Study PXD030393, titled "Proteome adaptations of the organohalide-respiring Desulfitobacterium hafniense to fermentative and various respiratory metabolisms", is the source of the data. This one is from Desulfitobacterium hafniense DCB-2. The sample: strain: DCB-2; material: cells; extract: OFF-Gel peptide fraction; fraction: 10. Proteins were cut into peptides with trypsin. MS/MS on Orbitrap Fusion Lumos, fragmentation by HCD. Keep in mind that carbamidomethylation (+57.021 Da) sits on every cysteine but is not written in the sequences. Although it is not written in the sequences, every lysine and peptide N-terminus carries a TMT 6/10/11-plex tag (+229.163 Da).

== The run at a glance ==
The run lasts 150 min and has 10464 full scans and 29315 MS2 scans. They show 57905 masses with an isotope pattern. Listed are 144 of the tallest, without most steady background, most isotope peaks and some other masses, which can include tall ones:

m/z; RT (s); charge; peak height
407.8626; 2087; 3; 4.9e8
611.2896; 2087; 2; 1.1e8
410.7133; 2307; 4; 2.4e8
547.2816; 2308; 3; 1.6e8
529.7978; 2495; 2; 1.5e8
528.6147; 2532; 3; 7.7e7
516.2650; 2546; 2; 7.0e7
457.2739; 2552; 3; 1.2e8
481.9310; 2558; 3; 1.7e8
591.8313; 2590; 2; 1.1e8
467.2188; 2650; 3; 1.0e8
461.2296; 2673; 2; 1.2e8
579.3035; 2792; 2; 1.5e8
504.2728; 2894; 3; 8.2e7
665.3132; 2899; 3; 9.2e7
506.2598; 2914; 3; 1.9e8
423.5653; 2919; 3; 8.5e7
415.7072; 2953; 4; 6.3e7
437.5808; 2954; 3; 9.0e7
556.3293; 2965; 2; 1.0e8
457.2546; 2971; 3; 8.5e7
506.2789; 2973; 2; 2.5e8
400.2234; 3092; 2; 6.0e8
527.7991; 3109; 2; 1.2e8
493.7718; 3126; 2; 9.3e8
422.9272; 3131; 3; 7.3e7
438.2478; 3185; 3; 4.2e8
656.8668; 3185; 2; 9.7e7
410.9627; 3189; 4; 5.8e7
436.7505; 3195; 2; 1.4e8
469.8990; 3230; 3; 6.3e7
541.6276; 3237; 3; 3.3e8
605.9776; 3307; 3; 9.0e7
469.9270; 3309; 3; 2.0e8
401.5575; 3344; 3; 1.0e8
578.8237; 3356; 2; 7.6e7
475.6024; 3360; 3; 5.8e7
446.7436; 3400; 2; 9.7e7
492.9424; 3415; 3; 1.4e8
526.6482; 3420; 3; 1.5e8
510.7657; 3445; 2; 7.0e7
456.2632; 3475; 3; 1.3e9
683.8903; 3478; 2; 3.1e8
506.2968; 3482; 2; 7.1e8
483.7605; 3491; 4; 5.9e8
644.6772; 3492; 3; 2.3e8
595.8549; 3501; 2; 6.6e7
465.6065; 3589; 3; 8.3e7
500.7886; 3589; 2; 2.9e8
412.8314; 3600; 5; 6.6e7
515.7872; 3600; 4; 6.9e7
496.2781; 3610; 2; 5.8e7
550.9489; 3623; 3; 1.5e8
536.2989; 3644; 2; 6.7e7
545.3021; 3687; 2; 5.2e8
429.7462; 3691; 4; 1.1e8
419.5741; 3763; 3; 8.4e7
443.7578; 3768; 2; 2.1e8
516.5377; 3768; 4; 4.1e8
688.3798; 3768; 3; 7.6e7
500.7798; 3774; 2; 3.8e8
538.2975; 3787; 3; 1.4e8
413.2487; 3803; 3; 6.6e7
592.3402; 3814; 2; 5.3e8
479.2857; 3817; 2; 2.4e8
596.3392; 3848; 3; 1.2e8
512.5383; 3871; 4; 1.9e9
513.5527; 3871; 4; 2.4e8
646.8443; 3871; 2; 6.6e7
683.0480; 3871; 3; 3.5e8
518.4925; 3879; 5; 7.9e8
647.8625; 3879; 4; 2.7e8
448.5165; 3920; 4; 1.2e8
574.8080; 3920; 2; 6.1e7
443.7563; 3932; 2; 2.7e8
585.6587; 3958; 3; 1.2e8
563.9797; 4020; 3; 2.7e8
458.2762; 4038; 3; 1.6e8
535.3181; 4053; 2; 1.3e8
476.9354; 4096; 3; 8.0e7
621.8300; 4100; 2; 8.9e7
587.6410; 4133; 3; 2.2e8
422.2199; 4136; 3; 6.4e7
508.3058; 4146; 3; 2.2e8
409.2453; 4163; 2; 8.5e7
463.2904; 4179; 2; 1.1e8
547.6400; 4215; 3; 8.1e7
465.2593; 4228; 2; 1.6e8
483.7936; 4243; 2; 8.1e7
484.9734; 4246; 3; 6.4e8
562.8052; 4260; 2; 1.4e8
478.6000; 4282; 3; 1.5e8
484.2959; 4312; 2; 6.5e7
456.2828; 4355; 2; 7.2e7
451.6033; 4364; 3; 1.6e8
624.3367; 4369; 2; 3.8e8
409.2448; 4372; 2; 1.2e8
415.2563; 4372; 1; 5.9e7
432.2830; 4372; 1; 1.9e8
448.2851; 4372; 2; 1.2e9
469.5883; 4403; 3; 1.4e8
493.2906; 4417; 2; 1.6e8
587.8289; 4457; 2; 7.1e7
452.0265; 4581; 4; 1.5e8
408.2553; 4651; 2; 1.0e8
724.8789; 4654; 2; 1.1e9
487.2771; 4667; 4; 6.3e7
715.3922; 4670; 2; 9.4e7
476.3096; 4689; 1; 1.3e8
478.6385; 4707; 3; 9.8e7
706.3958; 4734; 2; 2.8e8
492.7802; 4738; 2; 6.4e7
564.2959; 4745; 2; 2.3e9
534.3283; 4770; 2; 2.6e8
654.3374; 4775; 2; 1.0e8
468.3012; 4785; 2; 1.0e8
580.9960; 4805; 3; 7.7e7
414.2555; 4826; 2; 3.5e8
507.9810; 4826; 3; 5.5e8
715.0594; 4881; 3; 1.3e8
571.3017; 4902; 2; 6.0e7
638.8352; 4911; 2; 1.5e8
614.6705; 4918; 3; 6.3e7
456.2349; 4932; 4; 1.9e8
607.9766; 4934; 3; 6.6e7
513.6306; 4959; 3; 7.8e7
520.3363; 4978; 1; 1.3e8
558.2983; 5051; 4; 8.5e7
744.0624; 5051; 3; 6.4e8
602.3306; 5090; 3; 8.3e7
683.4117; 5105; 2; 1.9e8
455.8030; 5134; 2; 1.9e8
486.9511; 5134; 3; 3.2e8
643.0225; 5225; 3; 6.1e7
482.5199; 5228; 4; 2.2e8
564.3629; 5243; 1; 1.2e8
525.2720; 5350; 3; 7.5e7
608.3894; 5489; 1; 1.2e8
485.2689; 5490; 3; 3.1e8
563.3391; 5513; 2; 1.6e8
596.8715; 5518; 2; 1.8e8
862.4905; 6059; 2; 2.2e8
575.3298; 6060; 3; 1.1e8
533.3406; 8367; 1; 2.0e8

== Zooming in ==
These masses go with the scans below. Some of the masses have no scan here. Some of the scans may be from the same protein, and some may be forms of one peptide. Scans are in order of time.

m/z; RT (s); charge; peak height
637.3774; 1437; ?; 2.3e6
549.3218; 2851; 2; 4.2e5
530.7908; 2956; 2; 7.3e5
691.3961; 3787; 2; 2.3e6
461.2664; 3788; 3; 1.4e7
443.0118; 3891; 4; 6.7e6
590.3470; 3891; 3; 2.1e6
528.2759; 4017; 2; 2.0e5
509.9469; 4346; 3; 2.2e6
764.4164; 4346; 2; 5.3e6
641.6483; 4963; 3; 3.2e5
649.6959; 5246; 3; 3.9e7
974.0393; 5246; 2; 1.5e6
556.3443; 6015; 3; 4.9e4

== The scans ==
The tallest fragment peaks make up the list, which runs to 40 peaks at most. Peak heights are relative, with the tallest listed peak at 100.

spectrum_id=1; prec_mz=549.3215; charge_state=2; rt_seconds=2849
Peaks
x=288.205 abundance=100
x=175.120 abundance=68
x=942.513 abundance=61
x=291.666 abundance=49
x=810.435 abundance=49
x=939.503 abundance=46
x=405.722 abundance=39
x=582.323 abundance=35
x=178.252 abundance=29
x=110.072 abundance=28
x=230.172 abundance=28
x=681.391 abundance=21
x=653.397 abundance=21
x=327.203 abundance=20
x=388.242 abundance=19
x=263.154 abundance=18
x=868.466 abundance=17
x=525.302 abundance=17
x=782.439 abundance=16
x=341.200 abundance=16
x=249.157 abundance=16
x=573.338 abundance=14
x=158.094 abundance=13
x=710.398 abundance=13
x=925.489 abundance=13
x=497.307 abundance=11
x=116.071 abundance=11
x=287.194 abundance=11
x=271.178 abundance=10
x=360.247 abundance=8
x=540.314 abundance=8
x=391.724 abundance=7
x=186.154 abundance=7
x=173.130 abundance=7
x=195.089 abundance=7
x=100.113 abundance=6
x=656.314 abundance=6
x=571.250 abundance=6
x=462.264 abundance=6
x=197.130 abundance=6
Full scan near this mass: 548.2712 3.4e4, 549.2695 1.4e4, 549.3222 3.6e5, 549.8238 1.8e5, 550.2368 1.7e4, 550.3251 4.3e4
Explained peaks: 110.072 -> Imm-H; 158.094 -> y1-NH3; 175.120 -> y1; 195.089 -> int(HG); 230.172 -> tag ion; 271.178 -> y2-NH3; 287.194 -> b1; 288.205 -> y2; 291.666 -> b4++; 341.200 -> b5++; 360.247 -> a2; 388.242 -> b2; 405.722 -> b6++; 462.264 -> b7++; 497.307 -> a3; 525.302 -> b3; 540.314 -> precursor-H2O++; 573.338 -> y5; 582.323 -> b4; 653.397 -> a5; 681.391 -> b5; 710.398 -> y6; 782.439 -> a6; 810.435 -> b6
Suggested sequence: GTHGVEIR
Chance of being right: 0.99
From: Uncharacterized protein (Dhaf_1468, B8FNZ5)

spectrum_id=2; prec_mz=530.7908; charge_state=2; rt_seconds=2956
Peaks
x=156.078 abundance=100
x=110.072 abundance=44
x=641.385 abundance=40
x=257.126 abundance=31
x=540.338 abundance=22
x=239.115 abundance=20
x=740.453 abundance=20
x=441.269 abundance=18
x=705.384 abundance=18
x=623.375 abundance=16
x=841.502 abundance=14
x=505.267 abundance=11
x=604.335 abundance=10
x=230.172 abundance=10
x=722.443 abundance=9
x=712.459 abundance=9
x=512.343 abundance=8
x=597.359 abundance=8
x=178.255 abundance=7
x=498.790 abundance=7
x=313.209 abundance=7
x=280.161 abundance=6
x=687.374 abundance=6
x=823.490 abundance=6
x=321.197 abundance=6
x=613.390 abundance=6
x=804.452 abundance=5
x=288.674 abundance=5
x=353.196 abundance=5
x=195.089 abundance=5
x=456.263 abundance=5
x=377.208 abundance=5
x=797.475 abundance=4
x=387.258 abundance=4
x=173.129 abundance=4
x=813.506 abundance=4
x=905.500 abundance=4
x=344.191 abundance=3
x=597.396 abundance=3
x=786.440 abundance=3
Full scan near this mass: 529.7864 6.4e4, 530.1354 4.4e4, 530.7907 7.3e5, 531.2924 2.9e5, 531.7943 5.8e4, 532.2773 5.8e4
Explained peaks: 110.072 -> Imm-H; 156.078 -> y1; 230.172 -> tag ion; 239.115 -> y2-H2O; 257.126 -> y2; 377.208 -> b1; 441.269 -> b2-CH4SO; 498.790 -> precursor-CH4SO++; 505.267 -> b2; 540.338 -> b3-CH4SO; 604.335 -> b3; 641.385 -> b4-CH4SO; 687.374 -> b4-H2O; 705.384 -> b4; 740.453 -> b5-CH4SO; 786.440 -> b5-H2O; 804.452 -> b5; 841.502 -> b6-CH4SO; 905.500 -> b6
Suggested sequence: M[Oxidation]QVTVTH
Chance of being right: 0.99
From: OsmC family protein (Dhaf_2780, B8FX85)

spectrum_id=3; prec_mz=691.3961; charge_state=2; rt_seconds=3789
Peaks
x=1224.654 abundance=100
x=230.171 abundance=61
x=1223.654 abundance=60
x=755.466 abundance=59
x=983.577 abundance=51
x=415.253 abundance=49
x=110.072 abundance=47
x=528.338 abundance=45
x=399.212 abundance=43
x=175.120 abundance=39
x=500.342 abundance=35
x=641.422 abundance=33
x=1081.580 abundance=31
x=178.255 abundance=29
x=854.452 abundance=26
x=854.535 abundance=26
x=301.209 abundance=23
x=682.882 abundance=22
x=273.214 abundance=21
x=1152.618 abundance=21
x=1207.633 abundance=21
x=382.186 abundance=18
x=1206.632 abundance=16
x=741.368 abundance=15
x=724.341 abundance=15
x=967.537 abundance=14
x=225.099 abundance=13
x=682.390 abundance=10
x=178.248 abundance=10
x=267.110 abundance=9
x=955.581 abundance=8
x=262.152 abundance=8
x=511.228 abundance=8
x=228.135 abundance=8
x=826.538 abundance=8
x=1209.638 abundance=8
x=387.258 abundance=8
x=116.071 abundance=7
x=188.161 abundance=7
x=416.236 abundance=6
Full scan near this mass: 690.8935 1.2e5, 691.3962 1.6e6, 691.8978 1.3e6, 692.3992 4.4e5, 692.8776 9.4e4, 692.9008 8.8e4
Explained peaks: 110.072 -> Imm-H; 175.120 -> y1; 225.099 -> int(HS); 228.135 -> int(NI); 230.171 -> tag ion; 262.152 -> y2; 267.110 -> int(EH); 273.214 -> a1; 301.209 -> b1; 382.186 -> y3-NH3; 387.258 -> a2; 399.212 -> y3; 415.253 -> b2; 500.342 -> a3; 511.228 -> y4-NH3; 528.338 -> b3; 641.422 -> b4; 682.390 -> precursor-H2O++; 682.882 -> precursor-NH3++; 724.341 -> y6-NH3; 741.368 -> y6; 755.466 -> b5; 826.538 -> a6; 854.452 -> y7; 854.535 -> b6; 955.581 -> a7; 967.537 -> y8; 983.577 -> b7; 1081.580 -> y9
Suggested sequence: ANIINVEHSR
Chance of being right: 0.99
From: threonine ammonia-lyase (Dhaf_1079, B8FZR5)

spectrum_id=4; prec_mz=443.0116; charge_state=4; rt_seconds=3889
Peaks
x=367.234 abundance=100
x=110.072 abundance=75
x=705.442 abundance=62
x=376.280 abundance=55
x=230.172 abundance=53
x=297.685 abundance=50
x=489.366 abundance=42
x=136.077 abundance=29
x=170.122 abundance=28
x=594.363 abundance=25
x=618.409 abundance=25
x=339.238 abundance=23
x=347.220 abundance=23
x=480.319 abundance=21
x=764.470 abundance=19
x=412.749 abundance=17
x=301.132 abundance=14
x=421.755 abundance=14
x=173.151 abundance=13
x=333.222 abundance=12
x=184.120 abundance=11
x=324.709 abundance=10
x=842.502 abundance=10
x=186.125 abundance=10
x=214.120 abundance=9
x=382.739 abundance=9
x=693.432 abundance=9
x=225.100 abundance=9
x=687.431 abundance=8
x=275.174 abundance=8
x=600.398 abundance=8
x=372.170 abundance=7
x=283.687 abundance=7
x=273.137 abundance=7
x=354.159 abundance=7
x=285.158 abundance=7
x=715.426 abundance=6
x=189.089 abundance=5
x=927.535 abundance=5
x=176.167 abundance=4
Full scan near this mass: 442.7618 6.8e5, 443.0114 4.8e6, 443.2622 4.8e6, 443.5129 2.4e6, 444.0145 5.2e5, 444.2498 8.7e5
Explained peaks: 110.072 -> Imm-H; 136.077 -> Imm-Y; 184.120 -> b1++; 186.125 -> int(NV-CO); 214.120 -> int(NV); 225.100 -> int(HS); 230.172 -> tag ion; 273.137 -> int(YH-CO); 285.158 -> int(NVA); 297.685 -> b3++; 301.132 -> int(YH); 339.238 -> a1; 347.220 -> b4++; 367.234 -> b1; 372.170 -> int(AYH); 376.280 -> y1; 382.739 -> b5++; 412.749 -> y5-H2O++; 421.755 -> y5++; 480.319 -> b2; 489.366 -> y2; 594.363 -> b3; 600.398 -> y3-H2O; 618.409 -> y3; 687.431 -> y4-H2O; 693.432 -> b4; 705.442 -> y4; 764.470 -> b5; 842.502 -> y5; 927.535 -> b6
Suggested sequence: HLNVAYHSEIK
Chance of being right: 0.99
From: Extracellular solute-binding protein family 5 (Dhaf_0337, B8G0Y5)

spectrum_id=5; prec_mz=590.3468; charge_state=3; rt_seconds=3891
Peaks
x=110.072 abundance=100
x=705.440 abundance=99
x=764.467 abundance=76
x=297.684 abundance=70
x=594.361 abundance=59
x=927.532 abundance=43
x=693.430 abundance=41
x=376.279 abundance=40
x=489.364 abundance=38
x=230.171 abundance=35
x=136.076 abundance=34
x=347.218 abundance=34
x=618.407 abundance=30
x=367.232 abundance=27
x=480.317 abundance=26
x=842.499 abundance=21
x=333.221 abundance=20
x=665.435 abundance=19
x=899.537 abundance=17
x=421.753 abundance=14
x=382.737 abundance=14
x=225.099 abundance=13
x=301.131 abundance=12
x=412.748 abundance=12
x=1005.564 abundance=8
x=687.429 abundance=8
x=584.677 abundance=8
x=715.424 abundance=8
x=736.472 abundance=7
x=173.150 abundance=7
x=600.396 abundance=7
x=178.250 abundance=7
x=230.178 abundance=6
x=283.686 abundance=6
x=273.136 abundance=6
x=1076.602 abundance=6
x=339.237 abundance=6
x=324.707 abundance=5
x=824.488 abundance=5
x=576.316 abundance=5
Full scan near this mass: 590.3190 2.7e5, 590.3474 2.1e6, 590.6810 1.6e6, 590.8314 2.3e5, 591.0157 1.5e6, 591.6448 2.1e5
The same neutral mass as scan 4, at another charge and at about the same time. The peaks in common include that scan's b5++, b6, y1, y2, y3, y4, y5 and y5++.
Explained peaks: 110.072 -> Imm-H; 136.076 -> Imm-Y; 225.099 -> int(HS); 230.171 -> tag ion; 273.136 -> int(YH-CO); 297.684 -> b3++; 301.131 -> int(YH); 339.237 -> a1; 347.218 -> b4++; 367.232 -> b1; 376.279 -> y1; 382.737 -> b5++; 412.748 -> y5-H2O++; 421.753 -> y5++; 480.317 -> b2; 489.364 -> y2; 576.316 -> b8++; 594.361 -> b3; 600.396 -> y3-H2O; 618.407 -> y3; 665.435 -> a4; 687.429 -> y4-H2O; 693.430 -> b4; 705.440 -> y4; 736.472 -> a5; 764.467 -> b5; 824.488 -> y5-H2O; 842.499 -> y5; 899.537 -> a6; 927.532 -> b6; 1005.564 -> y6; 1076.602 -> y7
Suggested sequence: HLNVAYHSEIK
Chance of being right: 0.99
From: Extracellular solute-binding protein family 5 (Dhaf_0337, B8G0Y5)

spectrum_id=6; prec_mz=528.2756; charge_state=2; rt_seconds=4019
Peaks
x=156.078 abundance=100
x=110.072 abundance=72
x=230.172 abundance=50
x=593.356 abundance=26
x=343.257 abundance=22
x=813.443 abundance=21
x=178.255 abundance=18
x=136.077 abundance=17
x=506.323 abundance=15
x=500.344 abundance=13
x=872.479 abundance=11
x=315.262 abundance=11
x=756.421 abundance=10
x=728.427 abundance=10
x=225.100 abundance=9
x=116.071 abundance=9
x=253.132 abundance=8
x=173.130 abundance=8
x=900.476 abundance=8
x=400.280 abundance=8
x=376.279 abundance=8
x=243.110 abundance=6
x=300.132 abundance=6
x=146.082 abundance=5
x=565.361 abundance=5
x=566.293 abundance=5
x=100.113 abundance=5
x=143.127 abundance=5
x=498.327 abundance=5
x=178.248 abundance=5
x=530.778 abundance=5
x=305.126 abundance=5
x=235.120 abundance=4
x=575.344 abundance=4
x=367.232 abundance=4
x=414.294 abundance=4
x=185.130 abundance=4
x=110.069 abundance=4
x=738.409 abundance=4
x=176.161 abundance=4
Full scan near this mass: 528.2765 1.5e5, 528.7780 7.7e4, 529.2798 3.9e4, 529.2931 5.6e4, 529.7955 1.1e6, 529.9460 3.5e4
Explained peaks: 110.072 -> Imm-H; 136.077 -> Imm-Y; 156.078 -> y1; 225.100 -> y2-H2O; 230.172 -> tag ion; 243.110 -> y2; 300.132 -> y3; 315.262 -> a1; 343.257 -> b1; 506.323 -> b2; 565.361 -> a3; 575.344 -> b3-H2O; 593.356 -> b3; 728.427 -> a4; 738.409 -> b4-H2O; 756.421 -> b4; 813.443 -> b5; 872.479 -> a6; 900.476 -> b6
Suggested sequence: LYSYGSH
Chance of being right: 0.99
From: Extracellular solute-binding protein family 5 (Dhaf_0337, B8G0Y5)

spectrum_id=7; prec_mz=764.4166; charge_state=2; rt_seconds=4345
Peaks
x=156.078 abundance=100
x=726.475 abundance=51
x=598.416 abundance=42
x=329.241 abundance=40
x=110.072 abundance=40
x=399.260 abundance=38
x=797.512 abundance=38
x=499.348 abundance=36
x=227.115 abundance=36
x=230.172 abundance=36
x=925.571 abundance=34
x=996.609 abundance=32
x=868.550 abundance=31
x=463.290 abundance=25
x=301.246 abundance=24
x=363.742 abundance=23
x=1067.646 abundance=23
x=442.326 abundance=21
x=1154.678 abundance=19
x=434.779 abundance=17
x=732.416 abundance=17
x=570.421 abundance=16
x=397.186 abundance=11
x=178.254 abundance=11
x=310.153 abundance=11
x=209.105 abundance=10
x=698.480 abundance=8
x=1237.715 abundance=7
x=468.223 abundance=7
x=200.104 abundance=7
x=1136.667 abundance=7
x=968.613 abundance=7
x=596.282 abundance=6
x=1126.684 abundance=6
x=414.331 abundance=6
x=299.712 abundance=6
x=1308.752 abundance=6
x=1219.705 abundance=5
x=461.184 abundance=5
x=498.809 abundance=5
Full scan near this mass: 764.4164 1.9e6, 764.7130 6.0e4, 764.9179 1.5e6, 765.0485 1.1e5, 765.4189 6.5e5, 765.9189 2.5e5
Explained peaks: 110.072 -> Imm-H; 156.078 -> y1; 200.104 -> int(QA); 209.105 -> y2-H2O; 227.115 -> y2; 230.172 -> tag ion; 301.246 -> a1; 310.153 -> y3-CH4SO; 329.241 -> b1; 397.186 -> y4-CH4SO; 414.331 -> a2; 442.326 -> b2; 461.184 -> y4; 468.223 -> y5-CH4SO; 499.348 -> b3; 570.421 -> a4; 596.282 -> y7-CH4SO; 598.416 -> b4; 698.480 -> a5; 726.475 -> b5; 732.416 -> precursor-CH4SO++; 797.512 -> b6; 868.550 -> b7; 925.571 -> b8; 968.613 -> a9; 996.609 -> b9; 1067.646 -> b10; 1126.684 -> a11; 1136.667 -> b11-H2O; 1154.678 -> b11; 1237.715 -> b12-CH4SO; 1308.752 -> b13-CH4SO
Suggested sequence: VIGVQAAGAASM[Oxidation]AH
Chance of being right: 0.99
From: threonine ammonia-lyase (Dhaf_1079, B8FZR5)

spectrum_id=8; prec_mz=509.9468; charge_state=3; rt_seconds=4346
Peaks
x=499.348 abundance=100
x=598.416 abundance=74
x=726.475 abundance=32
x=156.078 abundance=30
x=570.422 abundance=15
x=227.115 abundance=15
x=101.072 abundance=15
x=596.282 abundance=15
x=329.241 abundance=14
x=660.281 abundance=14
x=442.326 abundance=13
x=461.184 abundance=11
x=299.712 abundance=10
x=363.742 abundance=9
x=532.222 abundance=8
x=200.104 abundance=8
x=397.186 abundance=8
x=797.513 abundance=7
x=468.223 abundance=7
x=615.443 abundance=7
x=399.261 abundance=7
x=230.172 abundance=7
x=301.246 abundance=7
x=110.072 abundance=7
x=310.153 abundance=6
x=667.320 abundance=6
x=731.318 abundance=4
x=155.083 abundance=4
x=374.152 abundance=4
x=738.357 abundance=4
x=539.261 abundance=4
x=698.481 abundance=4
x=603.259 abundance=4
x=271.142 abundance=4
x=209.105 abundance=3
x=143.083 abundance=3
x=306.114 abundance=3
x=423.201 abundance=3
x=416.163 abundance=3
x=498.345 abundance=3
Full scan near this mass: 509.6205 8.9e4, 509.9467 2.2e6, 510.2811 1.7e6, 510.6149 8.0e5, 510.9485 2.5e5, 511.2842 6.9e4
The same neutral mass as scan 7, at another charge and at about the same time. The peaks in common include scan 7's b2, b3, b4, b5, b6, y1, y2 and y4.
Explained peaks: 101.072 -> Imm-Q; 110.072 -> Imm-H; 143.083 -> int(AA); 156.078 -> y1; 200.104 -> int(QA); 209.105 -> y2-H2O; 227.115 -> y2; 230.172 -> tag ion; 271.142 -> int(QAA); 301.246 -> a1; 306.114 -> int(ASM[Oxidation]); 310.153 -> y3-CH4SO; 329.241 -> b1; 374.152 -> y3; 397.186 -> y4-CH4SO; 442.326 -> b2; 461.184 -> y4; 468.223 -> y5-CH4SO; 499.348 -> b3; 532.222 -> y5; 539.261 -> y6-CH4SO; 570.422 -> a4; 596.282 -> y7-CH4SO; 598.416 -> b4; 603.259 -> y6; 660.281 -> y7; 667.320 -> y8-CH4SO; 698.481 -> a5; 726.475 -> b5; 731.318 -> y8; 738.357 -> y9-CH4SO; 797.513 -> b6
Suggested sequence: VIGVQAAGAASM[Oxidation]AH
Chance of being right: 0.99
From: threonine ammonia-lyase (Dhaf_1079, B8FZR5)

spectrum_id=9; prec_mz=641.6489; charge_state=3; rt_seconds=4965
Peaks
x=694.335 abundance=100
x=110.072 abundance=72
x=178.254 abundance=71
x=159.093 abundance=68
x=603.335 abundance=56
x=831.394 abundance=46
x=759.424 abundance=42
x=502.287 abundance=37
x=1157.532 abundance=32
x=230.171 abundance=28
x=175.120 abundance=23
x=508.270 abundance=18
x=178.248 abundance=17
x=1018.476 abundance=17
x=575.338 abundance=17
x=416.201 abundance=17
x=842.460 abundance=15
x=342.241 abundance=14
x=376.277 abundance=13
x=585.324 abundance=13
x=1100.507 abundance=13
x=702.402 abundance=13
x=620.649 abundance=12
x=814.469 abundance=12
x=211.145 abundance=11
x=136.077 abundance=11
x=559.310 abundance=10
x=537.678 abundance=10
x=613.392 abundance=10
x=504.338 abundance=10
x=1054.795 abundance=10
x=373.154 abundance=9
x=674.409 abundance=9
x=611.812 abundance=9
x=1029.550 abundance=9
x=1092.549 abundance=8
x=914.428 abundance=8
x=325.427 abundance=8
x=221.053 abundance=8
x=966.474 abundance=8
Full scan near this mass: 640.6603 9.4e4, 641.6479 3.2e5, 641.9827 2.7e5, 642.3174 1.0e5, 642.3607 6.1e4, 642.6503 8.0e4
Explained peaks: 110.072 -> Imm-H; 159.093 -> Imm-W; 175.120 -> y1; 230.171 -> tag ion; 373.154 -> int(GEW); 416.201 -> y6++; 502.287 -> b3; 508.270 -> y3; 575.338 -> a4; 585.324 -> b4-H2O; 603.335 -> b4; 674.409 -> a5; 694.335 -> y5; 702.402 -> b5; 759.424 -> b6; 831.394 -> y6; 842.460 -> b7-CH4SO; 1092.549 -> b8; 1100.507 -> y8-CH4SO; 1157.532 -> y9-CH4SO
Suggested sequence: GTNTVGM[Oxidation]WHGEWFR
Chance of being right: 0.99
From: Uncharacterized protein (Dhaf_1468, B8FNZ5)

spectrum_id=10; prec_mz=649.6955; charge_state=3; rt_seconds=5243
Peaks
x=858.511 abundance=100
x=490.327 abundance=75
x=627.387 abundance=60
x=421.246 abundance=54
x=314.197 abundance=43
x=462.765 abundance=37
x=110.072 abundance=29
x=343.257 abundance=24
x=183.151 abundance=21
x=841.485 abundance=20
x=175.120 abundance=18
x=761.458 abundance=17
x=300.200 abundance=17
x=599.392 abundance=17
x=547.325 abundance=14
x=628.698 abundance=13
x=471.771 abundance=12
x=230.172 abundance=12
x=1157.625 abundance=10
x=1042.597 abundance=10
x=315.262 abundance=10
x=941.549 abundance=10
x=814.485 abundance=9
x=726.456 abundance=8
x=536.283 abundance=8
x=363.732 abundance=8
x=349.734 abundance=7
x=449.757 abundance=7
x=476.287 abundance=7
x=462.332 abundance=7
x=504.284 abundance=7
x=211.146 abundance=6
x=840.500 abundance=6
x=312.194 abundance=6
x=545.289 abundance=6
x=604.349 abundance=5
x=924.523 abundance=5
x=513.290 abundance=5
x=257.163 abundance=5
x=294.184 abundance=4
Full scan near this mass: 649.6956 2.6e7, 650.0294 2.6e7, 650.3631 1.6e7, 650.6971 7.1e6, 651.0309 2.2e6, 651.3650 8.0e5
Explained peaks: 110.072 -> Imm-H; 175.120 -> y1; 183.151 -> int(PI-CO); 211.146 -> int(PI); 230.172 -> tag ion; 257.163 -> y2-NH3; 294.184 -> int(PIT-H2O); 312.194 -> int(PIT); 314.197 -> b3++; 315.262 -> a1; 343.257 -> b1; 363.732 -> b4++; 421.246 -> b5++; 462.332 -> a2; 462.765 -> b6-H2O++; 471.771 -> b6++; 476.287 -> y4; 490.327 -> b2; 536.283 -> b7-H2O++; 545.289 -> b7++; 547.325 -> y5; 599.392 -> a3; 627.387 -> b3; 726.456 -> b4; 761.458 -> y7; 840.500 -> y8-H2O; 841.485 -> b5; 858.511 -> y8; 924.523 -> b6-H2O; 941.549 -> y9-CH4SO; 1042.597 -> y10-CH4SO; 1157.625 -> y11-CH4SO
Suggested sequence: IFHVDTM[Oxidation]PITATTVR
Chance of being right: 0.99
From: Aspartate-semialdehyde dehydrogenase (asd, B8FQZ0)

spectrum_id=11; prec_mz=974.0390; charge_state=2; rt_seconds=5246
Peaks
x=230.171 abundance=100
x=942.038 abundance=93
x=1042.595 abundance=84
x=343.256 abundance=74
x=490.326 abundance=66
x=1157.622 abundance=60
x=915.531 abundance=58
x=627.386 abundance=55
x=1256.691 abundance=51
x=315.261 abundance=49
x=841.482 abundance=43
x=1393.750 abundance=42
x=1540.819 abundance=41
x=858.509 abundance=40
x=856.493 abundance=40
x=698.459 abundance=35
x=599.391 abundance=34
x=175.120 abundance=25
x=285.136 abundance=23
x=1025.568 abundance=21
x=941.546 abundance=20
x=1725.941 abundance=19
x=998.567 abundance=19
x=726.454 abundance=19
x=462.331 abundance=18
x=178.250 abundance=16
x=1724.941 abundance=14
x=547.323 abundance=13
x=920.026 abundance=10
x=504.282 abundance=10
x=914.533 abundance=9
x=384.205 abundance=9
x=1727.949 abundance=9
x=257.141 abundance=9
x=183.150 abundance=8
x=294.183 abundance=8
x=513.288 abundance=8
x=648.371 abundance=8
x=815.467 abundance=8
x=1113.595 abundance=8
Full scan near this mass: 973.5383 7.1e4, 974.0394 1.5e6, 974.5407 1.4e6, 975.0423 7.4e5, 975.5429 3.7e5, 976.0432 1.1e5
The same neutral mass as scan 10, at another charge and at about the same time. Recurring here: that scan's b1, b2, b3, b4, b5, y1, y5 and y8.
Explained peaks: 175.120 -> y1; 230.171 -> tag ion; 315.261 -> a1; 343.256 -> b1; 384.205 -> int(FHV); 462.331 -> a2; 490.326 -> b2; 547.323 -> y5; 599.391 -> a3; 627.386 -> b3; 648.371 -> y6; 698.459 -> a4; 726.454 -> b4; 841.482 -> b5; 858.509 -> y8; 941.546 -> y9-CH4SO; 942.038 -> precursor-CH4SO++; 1025.568 -> b7-CH4SO; 1042.595 -> y10-CH4SO; 1157.622 -> y11-CH4SO; 1256.691 -> y12-CH4SO; 1393.750 -> y13-CH4SO; 1540.819 -> y14-CH4SO
Suggested sequence: IFHVDTM[Oxidation]PITATTVR
Chance of being right: 0.99
From: Aspartate-semialdehyde dehydrogenase (asd, B8FQZ0)

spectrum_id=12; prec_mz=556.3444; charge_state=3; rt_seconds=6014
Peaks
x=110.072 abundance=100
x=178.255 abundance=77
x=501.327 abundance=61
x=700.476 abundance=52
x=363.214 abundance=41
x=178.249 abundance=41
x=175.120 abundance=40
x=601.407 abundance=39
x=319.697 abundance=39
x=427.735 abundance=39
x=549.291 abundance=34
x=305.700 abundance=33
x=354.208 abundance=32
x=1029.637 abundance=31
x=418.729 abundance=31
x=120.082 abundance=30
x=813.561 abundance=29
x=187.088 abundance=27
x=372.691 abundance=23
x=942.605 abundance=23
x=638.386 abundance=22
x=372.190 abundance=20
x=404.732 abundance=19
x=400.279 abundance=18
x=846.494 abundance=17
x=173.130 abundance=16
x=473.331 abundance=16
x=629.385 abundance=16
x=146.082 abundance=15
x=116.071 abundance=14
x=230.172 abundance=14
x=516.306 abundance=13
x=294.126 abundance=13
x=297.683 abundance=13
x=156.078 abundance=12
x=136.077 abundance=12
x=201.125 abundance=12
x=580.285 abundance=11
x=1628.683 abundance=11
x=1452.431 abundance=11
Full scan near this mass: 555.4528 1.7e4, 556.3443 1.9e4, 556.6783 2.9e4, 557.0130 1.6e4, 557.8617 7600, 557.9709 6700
Explained peaks: 110.072 -> Imm-H; 173.130 -> int(SI-CO); 175.120 -> y1; 201.125 -> int(SI); 230.172 -> tag ion; 319.697 -> b4++; 354.208 -> b5-H2O++; 363.214 -> b5++; 400.279 -> b2; 418.729 -> b6-H2O++; 427.735 -> b6++; 473.331 -> a3; 501.327 -> b3; 601.407 -> y5; 638.386 -> b4; 700.476 -> y6; 813.561 -> y7; 942.605 -> y8; 1029.637 -> y9
Suggested sequence: IGTHSEIVSILLR
Chance of being right: 0.99
From: Metallophosphoesterase (Dhaf_3376, B8G2P4)

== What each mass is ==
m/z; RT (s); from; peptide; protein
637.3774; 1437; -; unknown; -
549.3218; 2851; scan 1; GTHGVEIR; Uncharacterized protein (B8FNZ5)
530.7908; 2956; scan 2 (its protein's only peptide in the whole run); M[Oxidation]QVTVTH; OsmC family protein (B8FX85) (rests on one peptide)
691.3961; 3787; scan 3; ANIINVEHSR; threonine ammonia-lyase (B8FZR5)
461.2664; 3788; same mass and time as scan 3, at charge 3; ANIINVEHSR; threonine ammonia-lyase (B8FZR5)
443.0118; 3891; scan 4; HLNVAYHSEIK; Extracellular solute-binding protein family 5 (B8G0Y5)
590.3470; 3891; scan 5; HLNVAYHSEIK; Extracellular solute-binding protein family 5 (B8G0Y5)
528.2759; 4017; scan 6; LYSYGSH; Extracellular solute-binding protein family 5 (B8G0Y5)
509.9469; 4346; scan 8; VIGVQAAGAASM[Oxidation]AH; threonine ammonia-lyase (B8FZR5)
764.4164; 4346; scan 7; VIGVQAAGAASM[Oxidation]AH; threonine ammonia-lyase (B8FZR5)
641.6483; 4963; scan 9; GTNTVGM[Oxidation]WHGEWFR; Uncharacterized protein (B8FNZ5)
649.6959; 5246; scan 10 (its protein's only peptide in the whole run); IFHVDTM[Oxidation]PITATTVR; asd (rests on one peptide)
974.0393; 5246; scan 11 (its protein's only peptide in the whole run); IFHVDTM[Oxidation]PITATTVR; asd (rests on one peptide)
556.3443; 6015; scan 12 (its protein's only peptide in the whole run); IGTHSEIVSILLR; Metallophosphoesterase (B8G2P4) (rests on one peptide)

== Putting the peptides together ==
- Scans 1 and 9: 2 peptides of Uncharacterized protein (Dhaf_1468, B8FNZ5). These scans cover residues 45-52 and 94-107 of its 358 residues.
- Scans 3, 7 and 8: 2 peptides of threonine ammonia-lyase (Dhaf_1079, B8FZR5). These scans cover residues 201-214 and 354-363 of its 404 residues.
- Scans 4, 5 and 6: 2 peptides of Extracellular solute-binding protein family 5 (Dhaf_0337, B8G0Y5). These scans cover residues 46-56 and 365-371 of its 521 residues.